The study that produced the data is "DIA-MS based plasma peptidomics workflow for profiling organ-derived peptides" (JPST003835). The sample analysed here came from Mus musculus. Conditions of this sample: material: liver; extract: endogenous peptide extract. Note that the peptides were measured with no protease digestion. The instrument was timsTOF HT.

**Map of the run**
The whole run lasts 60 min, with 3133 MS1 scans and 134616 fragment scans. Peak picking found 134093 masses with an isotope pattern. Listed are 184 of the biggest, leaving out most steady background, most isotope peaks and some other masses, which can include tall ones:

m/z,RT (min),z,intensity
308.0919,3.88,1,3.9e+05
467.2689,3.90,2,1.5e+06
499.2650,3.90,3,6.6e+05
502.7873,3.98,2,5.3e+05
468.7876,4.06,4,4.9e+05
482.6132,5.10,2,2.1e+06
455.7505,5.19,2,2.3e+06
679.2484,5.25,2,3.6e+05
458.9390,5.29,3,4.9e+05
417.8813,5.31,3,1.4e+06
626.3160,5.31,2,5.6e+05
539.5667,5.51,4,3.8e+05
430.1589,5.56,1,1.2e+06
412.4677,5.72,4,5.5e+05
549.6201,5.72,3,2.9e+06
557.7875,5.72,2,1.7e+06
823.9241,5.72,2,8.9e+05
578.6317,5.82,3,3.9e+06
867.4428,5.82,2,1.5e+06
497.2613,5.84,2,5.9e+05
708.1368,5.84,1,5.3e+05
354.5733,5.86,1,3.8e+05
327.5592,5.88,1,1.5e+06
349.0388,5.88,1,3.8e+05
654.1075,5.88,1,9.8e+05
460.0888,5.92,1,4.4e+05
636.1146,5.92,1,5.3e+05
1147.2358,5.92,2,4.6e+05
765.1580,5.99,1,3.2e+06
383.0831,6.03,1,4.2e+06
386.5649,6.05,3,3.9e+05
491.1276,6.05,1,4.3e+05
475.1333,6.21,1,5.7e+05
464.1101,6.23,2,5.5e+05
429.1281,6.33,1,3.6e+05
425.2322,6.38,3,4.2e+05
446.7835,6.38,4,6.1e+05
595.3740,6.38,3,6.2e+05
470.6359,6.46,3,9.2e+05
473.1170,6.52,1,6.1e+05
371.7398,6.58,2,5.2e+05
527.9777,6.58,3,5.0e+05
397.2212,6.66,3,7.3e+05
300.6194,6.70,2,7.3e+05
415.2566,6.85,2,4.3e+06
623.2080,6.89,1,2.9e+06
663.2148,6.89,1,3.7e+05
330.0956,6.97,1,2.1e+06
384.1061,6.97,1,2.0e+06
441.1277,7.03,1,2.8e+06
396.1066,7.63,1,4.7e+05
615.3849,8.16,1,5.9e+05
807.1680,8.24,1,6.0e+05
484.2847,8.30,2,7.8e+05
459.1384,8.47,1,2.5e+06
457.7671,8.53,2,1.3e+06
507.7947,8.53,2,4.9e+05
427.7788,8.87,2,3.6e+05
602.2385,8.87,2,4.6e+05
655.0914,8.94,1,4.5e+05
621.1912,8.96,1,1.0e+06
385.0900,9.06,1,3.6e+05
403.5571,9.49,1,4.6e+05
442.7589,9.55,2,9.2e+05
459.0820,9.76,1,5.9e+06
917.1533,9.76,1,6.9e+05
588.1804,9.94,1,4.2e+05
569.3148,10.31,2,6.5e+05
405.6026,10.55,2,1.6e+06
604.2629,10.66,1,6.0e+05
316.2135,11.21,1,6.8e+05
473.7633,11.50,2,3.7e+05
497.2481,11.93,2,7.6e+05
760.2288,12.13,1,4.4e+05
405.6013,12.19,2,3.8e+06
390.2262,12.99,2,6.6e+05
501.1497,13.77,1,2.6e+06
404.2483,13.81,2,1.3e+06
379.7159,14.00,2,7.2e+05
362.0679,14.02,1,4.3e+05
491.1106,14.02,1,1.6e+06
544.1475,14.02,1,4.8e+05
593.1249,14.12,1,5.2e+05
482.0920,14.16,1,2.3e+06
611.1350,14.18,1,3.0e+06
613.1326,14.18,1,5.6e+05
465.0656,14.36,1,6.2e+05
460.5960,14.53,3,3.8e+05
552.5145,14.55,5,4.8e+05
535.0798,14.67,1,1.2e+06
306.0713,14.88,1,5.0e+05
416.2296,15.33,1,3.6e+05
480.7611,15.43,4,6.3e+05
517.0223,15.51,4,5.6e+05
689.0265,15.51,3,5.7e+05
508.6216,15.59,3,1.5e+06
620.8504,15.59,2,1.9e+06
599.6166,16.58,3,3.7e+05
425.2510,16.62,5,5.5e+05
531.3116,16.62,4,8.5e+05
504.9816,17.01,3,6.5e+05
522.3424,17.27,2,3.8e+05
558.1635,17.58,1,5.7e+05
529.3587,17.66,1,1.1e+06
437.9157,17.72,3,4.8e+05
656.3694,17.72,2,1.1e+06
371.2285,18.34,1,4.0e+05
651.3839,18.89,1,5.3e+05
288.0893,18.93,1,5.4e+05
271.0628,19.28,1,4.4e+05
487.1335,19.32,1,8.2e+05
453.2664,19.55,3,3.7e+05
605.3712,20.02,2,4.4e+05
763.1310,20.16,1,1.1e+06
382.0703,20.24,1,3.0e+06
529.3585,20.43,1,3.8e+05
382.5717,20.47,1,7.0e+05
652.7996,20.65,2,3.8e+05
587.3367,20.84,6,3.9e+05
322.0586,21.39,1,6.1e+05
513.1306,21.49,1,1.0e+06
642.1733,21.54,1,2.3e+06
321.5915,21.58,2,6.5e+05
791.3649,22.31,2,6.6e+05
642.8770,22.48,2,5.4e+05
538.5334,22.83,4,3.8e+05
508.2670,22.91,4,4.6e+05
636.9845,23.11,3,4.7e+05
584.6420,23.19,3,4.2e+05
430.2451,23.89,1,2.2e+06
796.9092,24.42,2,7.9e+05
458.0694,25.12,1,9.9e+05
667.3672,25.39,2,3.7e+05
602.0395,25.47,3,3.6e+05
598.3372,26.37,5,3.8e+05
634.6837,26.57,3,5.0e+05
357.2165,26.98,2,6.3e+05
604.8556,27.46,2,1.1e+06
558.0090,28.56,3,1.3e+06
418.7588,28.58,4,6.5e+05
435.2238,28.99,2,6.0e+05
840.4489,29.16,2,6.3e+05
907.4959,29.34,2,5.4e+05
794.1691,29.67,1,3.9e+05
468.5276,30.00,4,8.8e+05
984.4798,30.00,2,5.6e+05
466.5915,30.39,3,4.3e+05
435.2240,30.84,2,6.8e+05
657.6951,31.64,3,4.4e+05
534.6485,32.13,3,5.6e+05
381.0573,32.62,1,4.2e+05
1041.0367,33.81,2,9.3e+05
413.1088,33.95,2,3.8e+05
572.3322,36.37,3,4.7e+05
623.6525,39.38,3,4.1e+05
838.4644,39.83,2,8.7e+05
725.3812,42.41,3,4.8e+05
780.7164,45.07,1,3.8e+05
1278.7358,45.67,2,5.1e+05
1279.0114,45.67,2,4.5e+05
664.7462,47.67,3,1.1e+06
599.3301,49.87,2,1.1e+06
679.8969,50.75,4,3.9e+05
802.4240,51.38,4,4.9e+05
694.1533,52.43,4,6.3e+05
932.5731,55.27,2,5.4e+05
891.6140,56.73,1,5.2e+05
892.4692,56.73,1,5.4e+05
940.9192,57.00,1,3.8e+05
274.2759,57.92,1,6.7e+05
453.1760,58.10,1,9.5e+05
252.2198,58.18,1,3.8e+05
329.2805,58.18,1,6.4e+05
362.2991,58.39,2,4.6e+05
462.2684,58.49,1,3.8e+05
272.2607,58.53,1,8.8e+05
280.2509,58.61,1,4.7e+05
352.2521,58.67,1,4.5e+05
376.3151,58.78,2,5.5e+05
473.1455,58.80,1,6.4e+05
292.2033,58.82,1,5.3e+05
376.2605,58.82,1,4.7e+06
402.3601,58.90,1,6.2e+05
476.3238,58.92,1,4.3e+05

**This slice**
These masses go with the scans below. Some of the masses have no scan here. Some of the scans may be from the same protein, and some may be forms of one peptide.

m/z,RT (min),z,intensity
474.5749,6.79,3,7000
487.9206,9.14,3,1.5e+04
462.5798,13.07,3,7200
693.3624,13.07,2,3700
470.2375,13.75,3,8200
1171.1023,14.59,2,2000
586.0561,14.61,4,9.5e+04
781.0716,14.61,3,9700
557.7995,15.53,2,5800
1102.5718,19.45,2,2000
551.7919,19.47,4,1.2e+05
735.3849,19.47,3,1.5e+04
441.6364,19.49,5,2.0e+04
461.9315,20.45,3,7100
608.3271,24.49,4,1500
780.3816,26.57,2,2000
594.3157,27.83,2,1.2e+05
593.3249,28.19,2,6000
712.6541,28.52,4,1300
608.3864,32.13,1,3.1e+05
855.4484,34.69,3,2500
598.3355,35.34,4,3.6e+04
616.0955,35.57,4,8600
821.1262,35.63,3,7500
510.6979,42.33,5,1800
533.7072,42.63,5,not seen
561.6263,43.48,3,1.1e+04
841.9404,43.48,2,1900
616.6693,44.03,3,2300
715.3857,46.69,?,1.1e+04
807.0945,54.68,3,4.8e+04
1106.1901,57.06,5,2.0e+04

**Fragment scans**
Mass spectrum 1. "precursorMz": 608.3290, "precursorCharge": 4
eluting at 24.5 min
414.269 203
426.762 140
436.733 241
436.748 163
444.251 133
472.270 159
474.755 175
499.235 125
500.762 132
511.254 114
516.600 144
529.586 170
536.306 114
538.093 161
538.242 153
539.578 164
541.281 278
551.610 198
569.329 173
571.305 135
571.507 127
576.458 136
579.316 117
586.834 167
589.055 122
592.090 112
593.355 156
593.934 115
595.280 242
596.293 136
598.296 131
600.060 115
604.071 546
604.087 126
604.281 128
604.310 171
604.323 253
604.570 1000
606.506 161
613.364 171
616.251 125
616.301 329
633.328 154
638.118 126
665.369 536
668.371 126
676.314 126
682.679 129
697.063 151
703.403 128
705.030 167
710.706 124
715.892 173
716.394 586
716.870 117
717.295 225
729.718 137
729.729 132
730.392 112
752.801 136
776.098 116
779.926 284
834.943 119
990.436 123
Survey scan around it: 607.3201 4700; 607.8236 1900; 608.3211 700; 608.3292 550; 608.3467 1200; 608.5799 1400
Peak identities: y7^2 414.269, y12^2 665.369, y13^2 715.892, y14^2 779.926, y18^3 729.718, b4 616.301, b6^2 436.733, b7^2 500.762, y15-H2O^2 834.943, b4-H2O 598.296, precursor-NH3^4 604.071, int WKQQ 571.305
Assignment: SRWWKQQTSATQDAVRNLVR (90%)

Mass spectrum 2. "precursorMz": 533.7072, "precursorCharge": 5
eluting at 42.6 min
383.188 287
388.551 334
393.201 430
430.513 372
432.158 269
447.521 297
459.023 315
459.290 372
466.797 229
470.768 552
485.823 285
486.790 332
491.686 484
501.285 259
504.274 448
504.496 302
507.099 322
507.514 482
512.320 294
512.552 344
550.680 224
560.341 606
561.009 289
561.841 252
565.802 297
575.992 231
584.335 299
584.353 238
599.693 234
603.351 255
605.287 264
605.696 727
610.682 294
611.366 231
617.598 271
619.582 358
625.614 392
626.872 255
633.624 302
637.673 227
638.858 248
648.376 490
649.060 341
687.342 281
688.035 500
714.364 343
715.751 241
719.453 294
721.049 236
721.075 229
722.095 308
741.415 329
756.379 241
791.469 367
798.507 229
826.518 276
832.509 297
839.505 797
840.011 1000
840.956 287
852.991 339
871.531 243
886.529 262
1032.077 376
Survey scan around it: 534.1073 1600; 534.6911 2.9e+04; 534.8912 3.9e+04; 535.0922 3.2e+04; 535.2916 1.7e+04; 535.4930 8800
Peak identities: y4 504.274, b5 584.335, b8^2 470.768, b14^2 839.505, b15^3 605.696, b16^3 648.376, b18^3 721.075, y17-H2O^2 1032.077, b7-H2O 791.469, b14^2+i 840.011
Assignment: LARWGPKMLLLRLEHQFALKED (90%)

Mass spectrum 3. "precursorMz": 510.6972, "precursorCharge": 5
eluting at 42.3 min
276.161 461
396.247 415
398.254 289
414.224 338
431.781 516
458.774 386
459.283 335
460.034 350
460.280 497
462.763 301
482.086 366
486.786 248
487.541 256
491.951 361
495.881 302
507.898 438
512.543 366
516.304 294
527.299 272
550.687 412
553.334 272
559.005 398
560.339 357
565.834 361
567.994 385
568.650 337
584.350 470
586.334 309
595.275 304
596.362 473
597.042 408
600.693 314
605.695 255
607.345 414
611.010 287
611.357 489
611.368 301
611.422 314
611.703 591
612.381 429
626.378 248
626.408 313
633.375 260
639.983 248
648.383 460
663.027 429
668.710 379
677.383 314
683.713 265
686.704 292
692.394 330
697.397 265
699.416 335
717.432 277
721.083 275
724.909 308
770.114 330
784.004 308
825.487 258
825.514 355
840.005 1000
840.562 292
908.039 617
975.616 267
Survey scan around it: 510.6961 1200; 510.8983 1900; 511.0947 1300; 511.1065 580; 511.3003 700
Relative to scan 2, the neutral mass is about 115.05 Da lighter. Shared peaks include that scan's b15^3, b16^3 and b18^3.
Peak identities: y2 276.161, y4 460.280, y5 607.345, y11^2 692.394, b15^2 908.039, b15^3 605.695, b16^3 648.383, b17^3 697.397, b18^3 721.083
Assignment: LARWGPKMLLLRLEHQFALKE (90%)

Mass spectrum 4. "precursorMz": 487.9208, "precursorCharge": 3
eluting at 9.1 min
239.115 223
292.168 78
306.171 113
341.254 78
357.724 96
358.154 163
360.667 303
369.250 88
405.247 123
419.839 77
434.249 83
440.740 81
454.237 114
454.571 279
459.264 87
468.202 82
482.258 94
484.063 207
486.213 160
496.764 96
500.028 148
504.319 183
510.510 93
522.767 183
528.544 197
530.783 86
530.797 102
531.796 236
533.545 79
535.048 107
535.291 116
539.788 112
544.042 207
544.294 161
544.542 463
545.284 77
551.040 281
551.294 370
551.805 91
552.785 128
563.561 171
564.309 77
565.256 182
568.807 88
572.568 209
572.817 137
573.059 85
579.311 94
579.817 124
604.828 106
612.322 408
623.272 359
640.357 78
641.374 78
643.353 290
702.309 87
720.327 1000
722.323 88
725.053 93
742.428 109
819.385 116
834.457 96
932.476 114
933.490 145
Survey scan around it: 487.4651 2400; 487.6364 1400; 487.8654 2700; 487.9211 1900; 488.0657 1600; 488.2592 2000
Peak identities: y3 358.154, y4 486.213, y5 623.272, y6 720.327, y6^2 360.667, y7 819.385, y8 932.476, y9^2 530.783, y10^2 612.322, y11^3 454.237, b2 239.115, b5 643.353, b6 742.428, y4-H2O 468.202, b9-NH3^2 544.294, int KLV 341.254, int YKL 405.247, int YKLV 504.319, int PHQMA 565.256
Assignment: THYKLVPHQMAH (99%)

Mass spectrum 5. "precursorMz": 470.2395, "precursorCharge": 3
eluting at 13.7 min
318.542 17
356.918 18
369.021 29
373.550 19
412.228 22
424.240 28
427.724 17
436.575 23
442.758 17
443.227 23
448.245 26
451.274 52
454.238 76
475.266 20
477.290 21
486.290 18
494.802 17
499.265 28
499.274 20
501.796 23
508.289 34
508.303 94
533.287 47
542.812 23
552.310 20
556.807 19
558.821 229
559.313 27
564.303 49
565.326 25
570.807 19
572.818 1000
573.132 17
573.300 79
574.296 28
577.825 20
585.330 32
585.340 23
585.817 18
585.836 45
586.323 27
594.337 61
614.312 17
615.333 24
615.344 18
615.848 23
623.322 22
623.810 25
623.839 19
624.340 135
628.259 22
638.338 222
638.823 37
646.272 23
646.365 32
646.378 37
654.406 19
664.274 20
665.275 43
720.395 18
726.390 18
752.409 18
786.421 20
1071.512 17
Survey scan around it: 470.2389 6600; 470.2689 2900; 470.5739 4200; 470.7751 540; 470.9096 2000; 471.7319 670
Peak identities: y5 664.274, y10^2 623.322, b4 533.287, b5 646.365, b7^2 451.274, b8^2 508.289, b9^2 572.818, b10^2 638.338, y5-H2O 646.272, y10-H2O^2 614.312, b7-NH3^2 442.758, b9-NH3^2 564.303, int VRNE 499.265
Assignment: YVRNLVRNEMD (99%)

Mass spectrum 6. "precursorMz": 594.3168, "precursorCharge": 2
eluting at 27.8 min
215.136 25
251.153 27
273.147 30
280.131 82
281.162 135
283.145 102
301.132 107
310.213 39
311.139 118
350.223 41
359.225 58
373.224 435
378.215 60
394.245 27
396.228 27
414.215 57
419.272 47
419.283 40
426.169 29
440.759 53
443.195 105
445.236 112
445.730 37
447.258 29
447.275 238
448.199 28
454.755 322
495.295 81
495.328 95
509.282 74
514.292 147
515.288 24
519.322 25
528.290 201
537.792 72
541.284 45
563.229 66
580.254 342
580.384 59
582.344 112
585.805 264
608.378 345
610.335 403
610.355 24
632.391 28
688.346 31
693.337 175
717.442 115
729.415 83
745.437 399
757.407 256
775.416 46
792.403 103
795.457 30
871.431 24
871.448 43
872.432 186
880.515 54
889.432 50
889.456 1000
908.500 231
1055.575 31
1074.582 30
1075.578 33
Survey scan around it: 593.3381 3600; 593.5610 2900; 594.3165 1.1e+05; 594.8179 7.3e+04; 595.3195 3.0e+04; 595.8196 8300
Peak identities: y4 443.195, y5 580.254, y6 693.337, y7 792.403, b5 396.228, b6 495.295, b7 608.378, b8 745.437, b8^2 373.224, b5-H2O 378.215, a7 580.384, a8 717.442, precursor-NH3^2 585.805, int VLH 350.223
Assignment: GAPAVVLHGETH (90%)

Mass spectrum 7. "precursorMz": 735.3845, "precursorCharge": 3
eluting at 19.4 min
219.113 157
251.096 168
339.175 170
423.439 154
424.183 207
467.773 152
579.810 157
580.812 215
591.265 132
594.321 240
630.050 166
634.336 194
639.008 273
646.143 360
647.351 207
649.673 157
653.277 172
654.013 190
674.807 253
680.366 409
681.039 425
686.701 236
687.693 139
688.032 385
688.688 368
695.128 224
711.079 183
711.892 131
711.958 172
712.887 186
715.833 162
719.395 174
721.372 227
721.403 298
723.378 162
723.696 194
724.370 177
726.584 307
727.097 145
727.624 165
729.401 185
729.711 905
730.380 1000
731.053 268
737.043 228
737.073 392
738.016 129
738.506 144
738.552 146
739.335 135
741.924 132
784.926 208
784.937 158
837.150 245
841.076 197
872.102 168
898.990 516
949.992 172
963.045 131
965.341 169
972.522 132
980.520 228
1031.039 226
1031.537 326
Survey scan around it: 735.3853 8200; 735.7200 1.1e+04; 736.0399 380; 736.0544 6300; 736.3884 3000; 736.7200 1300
Peak identities: y5 719.395, y9^2 579.810, y13^2 784.937, y15^2 898.990, y16^2 980.520, y16^3 654.013, y17^2 1031.039, y17^3 687.693, y12-H2O^2 711.892, precursor-NH3^3 729.711, y17^2+i 1031.537
Assignment: [Acetyl]-TTYNNKGPKPERGRFLHF (90%)

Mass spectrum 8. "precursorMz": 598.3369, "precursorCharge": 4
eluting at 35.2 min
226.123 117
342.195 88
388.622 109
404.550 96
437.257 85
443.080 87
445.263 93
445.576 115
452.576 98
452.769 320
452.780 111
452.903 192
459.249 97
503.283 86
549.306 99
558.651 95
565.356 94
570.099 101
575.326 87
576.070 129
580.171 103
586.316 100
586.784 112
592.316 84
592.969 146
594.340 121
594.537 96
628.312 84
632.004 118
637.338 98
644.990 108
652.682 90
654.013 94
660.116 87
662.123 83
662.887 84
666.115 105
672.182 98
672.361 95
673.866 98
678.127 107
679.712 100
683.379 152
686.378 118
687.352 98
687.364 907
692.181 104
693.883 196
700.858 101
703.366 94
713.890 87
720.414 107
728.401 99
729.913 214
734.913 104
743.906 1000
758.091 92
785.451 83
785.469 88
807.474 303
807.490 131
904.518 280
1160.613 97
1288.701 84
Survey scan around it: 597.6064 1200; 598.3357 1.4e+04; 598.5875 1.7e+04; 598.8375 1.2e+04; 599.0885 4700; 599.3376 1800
Peak identities: y7 807.474, y8 904.518, y8^2 452.769, b12^2 687.364, b13^2 743.906, b13-H2O^2 734.913
Assignment: TPKTQFSGLRQELPPQVHLLT (60%)

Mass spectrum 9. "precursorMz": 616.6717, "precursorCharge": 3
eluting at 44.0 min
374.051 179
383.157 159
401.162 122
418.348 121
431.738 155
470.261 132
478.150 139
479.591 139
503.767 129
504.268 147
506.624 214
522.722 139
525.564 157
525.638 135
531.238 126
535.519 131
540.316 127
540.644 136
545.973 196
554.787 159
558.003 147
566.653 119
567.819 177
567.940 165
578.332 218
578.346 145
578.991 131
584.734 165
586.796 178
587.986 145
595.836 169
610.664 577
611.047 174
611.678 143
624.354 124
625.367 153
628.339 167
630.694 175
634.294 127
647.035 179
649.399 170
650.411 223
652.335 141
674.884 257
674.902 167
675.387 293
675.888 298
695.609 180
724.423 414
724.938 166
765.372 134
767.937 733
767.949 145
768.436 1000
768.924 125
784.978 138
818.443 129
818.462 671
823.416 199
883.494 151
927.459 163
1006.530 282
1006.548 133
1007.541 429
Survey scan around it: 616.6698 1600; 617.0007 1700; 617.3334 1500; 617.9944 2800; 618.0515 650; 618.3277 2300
Peak identities: y5 649.399, y8 1006.548, y8^2 503.767, y9^2 567.819, y10^2 624.354, y11^2 674.884, y12^2 724.423, y13^2 767.937, y14^2 818.462, y14^3 545.973, b4 401.162, b9^2 470.261, b4-H2O 383.157, precursor-H2O^3 610.664, y8^2+i 504.268, y11^2+i 675.387, y11^2+2i 675.888, y13^2+i 768.436
Assignment: DPTSVTLKPMEIRTFL (99%)

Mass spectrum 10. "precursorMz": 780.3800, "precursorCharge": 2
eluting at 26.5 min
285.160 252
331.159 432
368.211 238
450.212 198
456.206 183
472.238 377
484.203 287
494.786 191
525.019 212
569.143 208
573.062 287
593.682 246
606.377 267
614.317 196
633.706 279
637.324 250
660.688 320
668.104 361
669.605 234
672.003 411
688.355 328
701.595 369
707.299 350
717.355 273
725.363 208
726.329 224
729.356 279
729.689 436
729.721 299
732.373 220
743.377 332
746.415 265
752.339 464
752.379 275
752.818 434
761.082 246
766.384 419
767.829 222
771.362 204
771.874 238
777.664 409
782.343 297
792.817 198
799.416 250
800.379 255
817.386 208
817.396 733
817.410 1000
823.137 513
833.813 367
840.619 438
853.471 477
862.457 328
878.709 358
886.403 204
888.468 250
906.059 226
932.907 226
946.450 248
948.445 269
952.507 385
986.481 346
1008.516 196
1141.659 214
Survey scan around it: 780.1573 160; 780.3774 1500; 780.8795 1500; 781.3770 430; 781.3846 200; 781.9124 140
Peak identities: y4 450.212, y8 817.396, y9 946.450, b3 285.160, b6 614.317, y8-NH3 800.379, b5-NH3 484.203, b7-NH3 726.329, precursor-H2O^2 771.362, precursor-NH3^2 771.874
Assignment: GNLTDLEPNGVRSGM (90%)

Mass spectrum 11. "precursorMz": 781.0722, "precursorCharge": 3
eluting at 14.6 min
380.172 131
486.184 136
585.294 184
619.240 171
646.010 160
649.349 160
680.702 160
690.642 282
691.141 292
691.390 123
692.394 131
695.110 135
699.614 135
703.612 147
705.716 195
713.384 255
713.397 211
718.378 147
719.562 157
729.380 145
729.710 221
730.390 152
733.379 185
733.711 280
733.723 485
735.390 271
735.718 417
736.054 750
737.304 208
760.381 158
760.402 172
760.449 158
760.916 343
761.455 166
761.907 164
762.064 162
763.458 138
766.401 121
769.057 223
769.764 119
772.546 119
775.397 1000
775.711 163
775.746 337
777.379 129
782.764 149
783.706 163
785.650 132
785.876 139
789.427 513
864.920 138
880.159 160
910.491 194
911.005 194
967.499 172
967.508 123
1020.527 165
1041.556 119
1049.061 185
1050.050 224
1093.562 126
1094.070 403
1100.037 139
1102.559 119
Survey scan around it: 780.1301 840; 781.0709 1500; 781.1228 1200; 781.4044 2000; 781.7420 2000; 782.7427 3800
Against scan 7, the neutral mass is about 137.06 Da heavier. Shifted by that mass, divided by the ion's charge: that scan's y15^2 to 967.508 (y16^2 here), y16^2 to 1049.061 (y17^2 here), y17^3 to 733.379 (y18^3 here).
Peak identities: y12^2 760.916, y13^2 789.427, y15^2 910.491, y16^2 967.508, y17^2 1049.061, y18^3 733.379, b18^2 1093.562, b5-NH3 619.240, precursor-NH3^3 775.397, y18^3+i 733.711
Assignment: [Acetyl]-TTYNNKGPKPERGRFLHFH (90%)

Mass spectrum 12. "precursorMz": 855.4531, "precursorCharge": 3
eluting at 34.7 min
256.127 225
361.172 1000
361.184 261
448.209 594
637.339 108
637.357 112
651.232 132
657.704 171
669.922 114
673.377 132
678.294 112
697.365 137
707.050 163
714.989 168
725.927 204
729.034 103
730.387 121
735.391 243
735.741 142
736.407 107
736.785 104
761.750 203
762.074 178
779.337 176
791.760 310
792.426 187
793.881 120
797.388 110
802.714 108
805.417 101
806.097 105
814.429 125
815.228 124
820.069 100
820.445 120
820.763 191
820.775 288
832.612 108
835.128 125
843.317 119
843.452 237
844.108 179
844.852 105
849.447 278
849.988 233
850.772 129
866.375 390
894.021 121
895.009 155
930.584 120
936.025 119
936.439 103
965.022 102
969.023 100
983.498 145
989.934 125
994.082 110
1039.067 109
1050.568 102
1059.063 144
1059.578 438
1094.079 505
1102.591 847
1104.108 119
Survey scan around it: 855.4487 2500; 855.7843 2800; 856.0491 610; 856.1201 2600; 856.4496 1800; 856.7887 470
Peak identities: y4 361.172, y5 448.209, y7 678.294, y8 779.337, y9 866.375, b11^2 637.357, b15^2 849.988, b19^2 1059.063, b20^2 1102.591, b19-NH3^2 1050.568, b20-NH3^2 1094.079, precursor-H2O^3 849.447, int SPA 256.127
Assignment: QHLTPAERIQVAQLLSTTESPASS (90%)

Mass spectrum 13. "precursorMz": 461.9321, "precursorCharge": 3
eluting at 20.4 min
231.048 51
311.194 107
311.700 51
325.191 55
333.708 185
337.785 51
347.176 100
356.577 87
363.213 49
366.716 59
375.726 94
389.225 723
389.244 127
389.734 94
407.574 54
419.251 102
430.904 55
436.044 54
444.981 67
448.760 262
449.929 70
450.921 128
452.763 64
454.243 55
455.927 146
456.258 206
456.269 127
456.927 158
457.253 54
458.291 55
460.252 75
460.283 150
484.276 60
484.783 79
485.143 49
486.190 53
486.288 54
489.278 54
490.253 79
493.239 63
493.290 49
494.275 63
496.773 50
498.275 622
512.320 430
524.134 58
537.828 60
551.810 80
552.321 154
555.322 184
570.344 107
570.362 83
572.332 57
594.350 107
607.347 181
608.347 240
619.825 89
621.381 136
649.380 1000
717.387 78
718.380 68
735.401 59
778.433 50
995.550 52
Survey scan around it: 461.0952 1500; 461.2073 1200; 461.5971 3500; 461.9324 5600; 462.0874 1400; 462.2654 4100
Peak identities: y3 389.244, y4 460.283, y5 607.347, y6 735.401, b4 512.320, b5 649.380, b5^2 325.191, b6^2 389.225, b8 995.550, b8^2 498.275, y6-H2O 717.387, y6-NH3 718.380, b7-NH3^2 454.243, b8-H2O^2 489.278, a5 621.381, precursor-H2O^3 455.927, precursor-NH3^3 456.258
Assignment: LRLEHQFALKE (99%)

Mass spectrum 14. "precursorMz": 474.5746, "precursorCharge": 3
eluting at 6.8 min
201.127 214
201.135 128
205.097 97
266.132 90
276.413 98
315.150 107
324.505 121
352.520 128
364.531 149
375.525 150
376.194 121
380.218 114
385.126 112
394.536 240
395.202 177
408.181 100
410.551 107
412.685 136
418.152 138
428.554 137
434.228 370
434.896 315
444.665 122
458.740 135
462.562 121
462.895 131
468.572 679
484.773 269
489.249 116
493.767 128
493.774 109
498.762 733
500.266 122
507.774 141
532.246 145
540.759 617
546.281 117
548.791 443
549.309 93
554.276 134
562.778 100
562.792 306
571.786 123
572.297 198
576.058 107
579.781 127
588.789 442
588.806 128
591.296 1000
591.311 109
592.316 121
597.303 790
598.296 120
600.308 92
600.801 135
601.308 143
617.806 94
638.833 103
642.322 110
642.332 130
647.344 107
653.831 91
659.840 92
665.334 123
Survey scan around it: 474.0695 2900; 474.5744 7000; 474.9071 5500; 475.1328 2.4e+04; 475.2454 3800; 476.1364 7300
Peak identities: y4 408.181, y9^2 540.759, y10^2 597.303, b8^2 507.774, b9^2 571.786, b10^2 600.308, y2-H2O 205.097, y9-NH3^2 532.246, y10-NH3^2 588.789, b8-H2O^2 498.762, b9-H2O^2 562.792, b10-H2O^2 591.296, b11-NH3^2 665.334, a2 201.127, precursor-H2O^3 468.572
Assignment: EVIQRHNHQGFG (90%)

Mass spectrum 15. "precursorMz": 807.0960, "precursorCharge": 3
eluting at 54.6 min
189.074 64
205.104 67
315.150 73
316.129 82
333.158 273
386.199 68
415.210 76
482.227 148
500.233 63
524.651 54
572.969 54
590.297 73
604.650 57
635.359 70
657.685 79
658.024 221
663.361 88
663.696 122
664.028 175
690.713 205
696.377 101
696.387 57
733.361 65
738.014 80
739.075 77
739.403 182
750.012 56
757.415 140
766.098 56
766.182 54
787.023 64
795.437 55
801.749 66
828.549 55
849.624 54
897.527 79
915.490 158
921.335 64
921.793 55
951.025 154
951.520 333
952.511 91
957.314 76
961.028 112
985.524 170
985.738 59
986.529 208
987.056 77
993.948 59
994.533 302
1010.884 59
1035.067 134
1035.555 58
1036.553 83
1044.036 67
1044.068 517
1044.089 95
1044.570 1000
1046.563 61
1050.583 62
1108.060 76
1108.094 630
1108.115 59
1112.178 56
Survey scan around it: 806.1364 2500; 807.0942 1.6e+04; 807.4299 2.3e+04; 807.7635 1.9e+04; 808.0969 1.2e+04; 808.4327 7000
Peak identities: y2 333.158, y5 590.297, b5 500.233, b16^2 915.490, b17^2 951.025, b18^2 994.533, b19^2 1044.068, b20^2 1108.094, y2-NH3 316.129, y16-H2O^2 951.520, y18-H2O^2 1044.570, b5-H2O 482.227, b18-H2O^2 985.524, b19-H2O^2 1035.067, b19-NH3^2 1035.555
Assignment: DPTSVTLKPMEIRTFLASVQW (90%)

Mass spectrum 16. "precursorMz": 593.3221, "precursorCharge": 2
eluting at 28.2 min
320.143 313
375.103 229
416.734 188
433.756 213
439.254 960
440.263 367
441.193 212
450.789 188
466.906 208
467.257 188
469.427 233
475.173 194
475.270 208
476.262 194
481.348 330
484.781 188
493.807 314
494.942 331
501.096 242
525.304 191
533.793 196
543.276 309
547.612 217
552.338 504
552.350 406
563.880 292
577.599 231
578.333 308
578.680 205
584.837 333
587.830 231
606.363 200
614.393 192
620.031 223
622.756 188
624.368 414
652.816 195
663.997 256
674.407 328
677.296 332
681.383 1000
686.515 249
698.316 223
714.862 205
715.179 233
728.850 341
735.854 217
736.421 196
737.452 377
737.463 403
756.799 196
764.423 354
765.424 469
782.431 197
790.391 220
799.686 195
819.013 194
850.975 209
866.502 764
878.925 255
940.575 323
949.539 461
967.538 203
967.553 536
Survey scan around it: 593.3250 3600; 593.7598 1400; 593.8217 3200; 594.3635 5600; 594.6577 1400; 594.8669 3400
Peak identities: y3 320.143, y6 677.296, y7 790.391, b6 624.368, b7 737.452, b8 866.502, b8^2 433.756, b9 967.553, b6-H2O 606.363, b9-H2O 949.539, b9-H2O^2 475.270, int PLID 439.254, int PLIDI 552.338, int PLIDIE 681.383
Assignment: GKPLIDIETEA (99%)

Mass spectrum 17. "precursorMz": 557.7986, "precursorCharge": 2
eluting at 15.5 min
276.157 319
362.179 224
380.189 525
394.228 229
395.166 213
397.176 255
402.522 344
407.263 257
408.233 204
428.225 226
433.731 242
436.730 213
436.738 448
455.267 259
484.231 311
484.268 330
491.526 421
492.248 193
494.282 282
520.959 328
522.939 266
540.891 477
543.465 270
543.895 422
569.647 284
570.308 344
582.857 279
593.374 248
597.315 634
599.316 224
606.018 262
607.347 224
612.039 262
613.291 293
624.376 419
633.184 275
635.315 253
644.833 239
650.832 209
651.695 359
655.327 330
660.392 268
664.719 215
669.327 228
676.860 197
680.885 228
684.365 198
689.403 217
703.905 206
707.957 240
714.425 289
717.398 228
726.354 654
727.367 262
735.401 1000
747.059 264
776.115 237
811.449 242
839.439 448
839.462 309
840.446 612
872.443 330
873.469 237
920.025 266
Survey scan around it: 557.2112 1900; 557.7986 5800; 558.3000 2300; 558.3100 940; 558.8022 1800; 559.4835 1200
Compared with scan 13, this peptide measures about 269.19 Da lighter. Recurring here: scan 13's y5 and y6. Moved by the same mass: that scan's b5 to 380.189 (b3 here), b8 to 726.354 (b6 here).
Peak identities: y2 276.157, y5 607.347, y6 735.401, y7^2 436.738, b3 380.189, b5 655.327, b6 726.354, b7 839.439, b8^2 484.268, y6-H2O 717.398, y7-NH3^2 428.225, y8-H2O^2 492.248, b3-H2O 362.179, a7 811.449, int EHQ 395.166, int HQFA 484.231
Assignment: LEHQFALKE (99%)

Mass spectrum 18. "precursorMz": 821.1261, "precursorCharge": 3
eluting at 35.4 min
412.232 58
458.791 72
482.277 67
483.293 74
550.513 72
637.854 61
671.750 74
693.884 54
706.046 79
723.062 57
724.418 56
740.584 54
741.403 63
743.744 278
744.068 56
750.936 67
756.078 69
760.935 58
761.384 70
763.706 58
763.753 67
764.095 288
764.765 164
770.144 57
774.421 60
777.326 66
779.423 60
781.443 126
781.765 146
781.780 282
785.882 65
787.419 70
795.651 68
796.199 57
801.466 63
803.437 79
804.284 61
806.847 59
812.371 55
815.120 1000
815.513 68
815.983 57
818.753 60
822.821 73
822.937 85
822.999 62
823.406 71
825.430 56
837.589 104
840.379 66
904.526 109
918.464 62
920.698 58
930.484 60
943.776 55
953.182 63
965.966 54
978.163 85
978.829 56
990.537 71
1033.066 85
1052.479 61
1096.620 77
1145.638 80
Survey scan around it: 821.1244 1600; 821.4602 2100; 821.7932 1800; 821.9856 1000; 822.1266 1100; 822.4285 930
Peak identities: y4 483.293, y8 904.526, y11^2 637.854, y19^2 1096.620, b7 774.421, b9 918.464, b14^2 779.423, precursor-H2O^3 815.120
Assignment: ATPKTQFSGLRQELPPQVHLLT (90%)

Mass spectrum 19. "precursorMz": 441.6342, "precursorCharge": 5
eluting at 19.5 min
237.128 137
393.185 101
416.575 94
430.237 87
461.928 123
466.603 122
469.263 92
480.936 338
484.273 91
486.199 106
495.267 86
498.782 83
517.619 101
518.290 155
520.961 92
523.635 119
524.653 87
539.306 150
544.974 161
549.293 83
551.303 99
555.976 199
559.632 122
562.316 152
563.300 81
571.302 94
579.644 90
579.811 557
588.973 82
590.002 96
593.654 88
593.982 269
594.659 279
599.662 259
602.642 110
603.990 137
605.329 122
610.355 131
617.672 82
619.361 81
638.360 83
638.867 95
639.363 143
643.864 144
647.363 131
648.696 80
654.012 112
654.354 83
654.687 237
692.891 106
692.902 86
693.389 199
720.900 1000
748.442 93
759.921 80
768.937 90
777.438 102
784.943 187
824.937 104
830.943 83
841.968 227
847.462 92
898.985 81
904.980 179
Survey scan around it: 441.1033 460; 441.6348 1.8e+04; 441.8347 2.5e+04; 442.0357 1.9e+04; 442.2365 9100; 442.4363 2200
The same neutral mass as scan 7, in a different charge state and at about the same time. Shared peaks include that scan's y9^2, y13^2, y15^2 and y16^3.
Peak identities: y4 563.300, y9^2 579.811, y10^2 643.864, y11^3 461.928, y12^2 720.900, y12^3 480.936, y13^2 784.943, y13^3 523.635, y14^2 841.968, y15^2 898.985, y15^3 599.662, y16^3 654.012, y9-NH3^2 571.302
Assignment: [Acetyl]-TTYNNKGPKPERGRFLHF (99%)

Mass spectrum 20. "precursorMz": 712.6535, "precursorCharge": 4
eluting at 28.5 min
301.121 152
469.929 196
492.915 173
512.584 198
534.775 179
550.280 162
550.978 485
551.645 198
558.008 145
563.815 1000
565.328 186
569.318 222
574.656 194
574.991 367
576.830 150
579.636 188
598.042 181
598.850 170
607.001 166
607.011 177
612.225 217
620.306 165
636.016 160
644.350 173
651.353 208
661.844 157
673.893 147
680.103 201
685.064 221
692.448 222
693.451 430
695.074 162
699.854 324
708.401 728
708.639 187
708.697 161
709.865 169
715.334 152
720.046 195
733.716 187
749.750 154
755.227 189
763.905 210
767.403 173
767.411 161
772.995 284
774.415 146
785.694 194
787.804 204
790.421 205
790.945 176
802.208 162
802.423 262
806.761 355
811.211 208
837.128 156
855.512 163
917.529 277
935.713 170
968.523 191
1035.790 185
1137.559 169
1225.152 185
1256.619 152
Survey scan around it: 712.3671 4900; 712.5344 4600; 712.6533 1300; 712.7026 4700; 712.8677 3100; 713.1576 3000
Peak identities: y5 692.448, y6 855.512, y9^2 563.815, b14^3 550.978, b15^3 574.656, b16^3 607.011, b17^3 636.016, b11-H2O^2 651.353, precursor-NH3^4 708.401, b15^3+i 574.991
Assignment: AIRHLRERGTEFLAAPSSYYKLLR (90%)

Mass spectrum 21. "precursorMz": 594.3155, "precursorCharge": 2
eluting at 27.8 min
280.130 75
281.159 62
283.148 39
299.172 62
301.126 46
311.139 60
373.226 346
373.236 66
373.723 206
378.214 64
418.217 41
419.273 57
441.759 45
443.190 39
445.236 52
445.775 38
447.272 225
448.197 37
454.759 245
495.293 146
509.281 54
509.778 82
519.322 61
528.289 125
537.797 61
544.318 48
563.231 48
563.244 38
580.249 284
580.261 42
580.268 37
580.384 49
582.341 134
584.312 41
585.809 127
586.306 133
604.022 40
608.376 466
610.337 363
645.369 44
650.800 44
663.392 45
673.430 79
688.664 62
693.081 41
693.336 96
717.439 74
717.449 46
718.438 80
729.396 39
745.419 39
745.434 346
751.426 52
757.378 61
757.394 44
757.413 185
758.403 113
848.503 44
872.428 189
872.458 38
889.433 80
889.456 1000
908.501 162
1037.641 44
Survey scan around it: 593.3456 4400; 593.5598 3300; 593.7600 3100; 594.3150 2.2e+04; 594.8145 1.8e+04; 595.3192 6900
The same precursor as scan 6 and at about the same time. Recurring here: scan 6's b6, b7, b8, b8^2, y4, y5 and y6.
Peak identities: y4 443.190, y5 580.249, y6 693.336, b6 495.293, b7 608.376, b8 745.434, b8^2 373.226, b5-H2O 378.214, a7 580.384, a8 717.439, precursor-NH3^2 585.809, precursor-NH3^2+i 586.306
Assignment: GAPAVVLHGETH (70%)

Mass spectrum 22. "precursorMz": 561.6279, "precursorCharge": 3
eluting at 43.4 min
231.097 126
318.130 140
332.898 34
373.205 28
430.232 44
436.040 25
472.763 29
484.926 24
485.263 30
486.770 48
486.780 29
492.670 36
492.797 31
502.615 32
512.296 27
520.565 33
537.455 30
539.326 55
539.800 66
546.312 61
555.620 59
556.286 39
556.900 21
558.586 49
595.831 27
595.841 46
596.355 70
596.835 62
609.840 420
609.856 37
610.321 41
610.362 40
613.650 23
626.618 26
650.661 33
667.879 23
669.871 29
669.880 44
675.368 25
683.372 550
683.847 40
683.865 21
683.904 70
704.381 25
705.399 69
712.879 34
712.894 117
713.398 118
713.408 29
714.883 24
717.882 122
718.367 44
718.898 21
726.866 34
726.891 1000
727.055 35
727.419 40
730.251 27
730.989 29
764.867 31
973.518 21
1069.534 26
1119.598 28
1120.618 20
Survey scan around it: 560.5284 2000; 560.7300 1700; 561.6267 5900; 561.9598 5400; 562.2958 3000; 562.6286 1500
Peak identities: y2 231.097, y3 318.130, b6^2 373.205, b7^2 430.232, b8^2 486.770, b9 1119.598, b10^2 609.840, b11^2 683.372, b12^2 726.891, b12-H2O^2 717.882, b12-NH3^2 718.367, precursor-H2O^3 555.620
Assignment: RRPSTFNLFVFSPD (99%)

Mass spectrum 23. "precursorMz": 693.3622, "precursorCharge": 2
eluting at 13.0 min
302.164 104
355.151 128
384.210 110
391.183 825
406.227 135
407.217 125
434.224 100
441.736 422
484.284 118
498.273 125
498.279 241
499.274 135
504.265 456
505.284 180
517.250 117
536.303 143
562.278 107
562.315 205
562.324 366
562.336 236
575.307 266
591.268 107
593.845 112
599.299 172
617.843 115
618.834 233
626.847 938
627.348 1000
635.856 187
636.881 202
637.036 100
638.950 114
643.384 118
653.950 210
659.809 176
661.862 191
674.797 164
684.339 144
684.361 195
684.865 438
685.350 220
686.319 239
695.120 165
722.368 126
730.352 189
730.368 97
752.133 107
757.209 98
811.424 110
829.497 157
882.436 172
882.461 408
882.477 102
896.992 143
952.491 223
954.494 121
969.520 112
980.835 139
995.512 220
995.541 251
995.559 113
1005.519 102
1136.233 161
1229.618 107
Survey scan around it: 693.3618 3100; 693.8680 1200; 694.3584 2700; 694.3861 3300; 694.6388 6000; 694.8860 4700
Peak identities: y3 391.183, y4 504.265, y5 575.307, y6 722.368, y10 1229.618, b4 536.303, b6 811.424, b7 882.461, b7^2 441.736, b8 995.541, b8^2 498.273, b9^2 562.324, b10^2 626.847, b10-H2O^2 617.843, precursor-H2O^2 684.361, b10^2+i 627.348
Assignment: RLEHQFALKED (99%)

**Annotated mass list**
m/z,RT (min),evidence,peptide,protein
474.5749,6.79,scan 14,EVIQRHNHQGFG,Hpd
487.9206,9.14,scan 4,THYKLVPHQMAH,Cox5b
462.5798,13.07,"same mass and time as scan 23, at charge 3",RLEHQFALKED,Man2b1
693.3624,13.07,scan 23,RLEHQFALKED,Man2b1
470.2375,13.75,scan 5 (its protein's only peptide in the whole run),YVRNLVRNEMD,Bid (rests on one peptide)
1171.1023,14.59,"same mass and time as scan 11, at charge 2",[Acetyl]-TTYNNKGPKPERGRFLHFH,Hpd
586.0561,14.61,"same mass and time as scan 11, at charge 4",[Acetyl]-TTYNNKGPKPERGRFLHFH,Hpd
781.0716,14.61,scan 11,[Acetyl]-TTYNNKGPKPERGRFLHFH,Hpd
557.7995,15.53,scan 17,LEHQFALKE,Man2b1
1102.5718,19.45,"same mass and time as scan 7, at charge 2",[Acetyl]-TTYNNKGPKPERGRFLHF,Hpd
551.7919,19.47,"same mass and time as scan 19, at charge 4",[Acetyl]-TTYNNKGPKPERGRFLHF,Hpd
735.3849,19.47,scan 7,[Acetyl]-TTYNNKGPKPERGRFLHF,Hpd
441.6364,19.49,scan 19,[Acetyl]-TTYNNKGPKPERGRFLHF,Hpd
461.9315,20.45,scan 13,LRLEHQFALKE,Man2b1
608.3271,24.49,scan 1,SRWWKQQTSATQDAVRNLVR,Man2b1
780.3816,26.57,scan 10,GNLTDLEPNGVRSGM,Hpd
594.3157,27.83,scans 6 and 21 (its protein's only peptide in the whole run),GAPAVVLHGETH,Itga2b (rests on one peptide)
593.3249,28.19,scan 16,GKPLIDIETEA,Dbt
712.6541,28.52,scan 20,AIRHLRERGTEFLAAPSSYYKLLR,Hpd
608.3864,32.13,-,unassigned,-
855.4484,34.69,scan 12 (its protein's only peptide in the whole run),QHLTPAERIQVAQLLSTTESPASS,Acacb (rests on one peptide)
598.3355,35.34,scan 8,TPKTQFSGLRQELPPQVHLLT (uncertain),"Man2b1, if the peptide is right"
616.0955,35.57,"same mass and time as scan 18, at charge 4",ATPKTQFSGLRQELPPQVHLLT,Man2b1
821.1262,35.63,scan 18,ATPKTQFSGLRQELPPQVHLLT,Man2b1
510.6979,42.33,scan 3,LARWGPKMLLLRLEHQFALKE,Man2b1
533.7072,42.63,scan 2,LARWGPKMLLLRLEHQFALKED,Man2b1
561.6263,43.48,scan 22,RRPSTFNLFVFSPD,Idua
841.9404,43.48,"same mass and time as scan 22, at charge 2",RRPSTFNLFVFSPD,Idua
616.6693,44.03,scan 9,DPTSVTLKPMEIRTFL,Man2b1
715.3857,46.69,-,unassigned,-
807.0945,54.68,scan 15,DPTSVTLKPMEIRTFLASVQW,Man2b1
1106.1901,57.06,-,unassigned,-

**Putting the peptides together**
- Scans 1, 2, 3, 9, 13, 15, 17, 18 and 23: 9 peptides of Lysosomal alpha-mannosidase (Man2b1, O09159). These scans cover residues 125-144, 884-927 and 987-1007 of its 1013 residues. Scan 8 may belong here too.
- Scans 7, 10, 11, 14, 19 and 20: 5 peptides of 4-hydroxyphenylpyruvate dioxygenase (Hpd, P49429). These scans cover residues 2-20, 277-300, 349-360 and 379-393 of its 393 residues.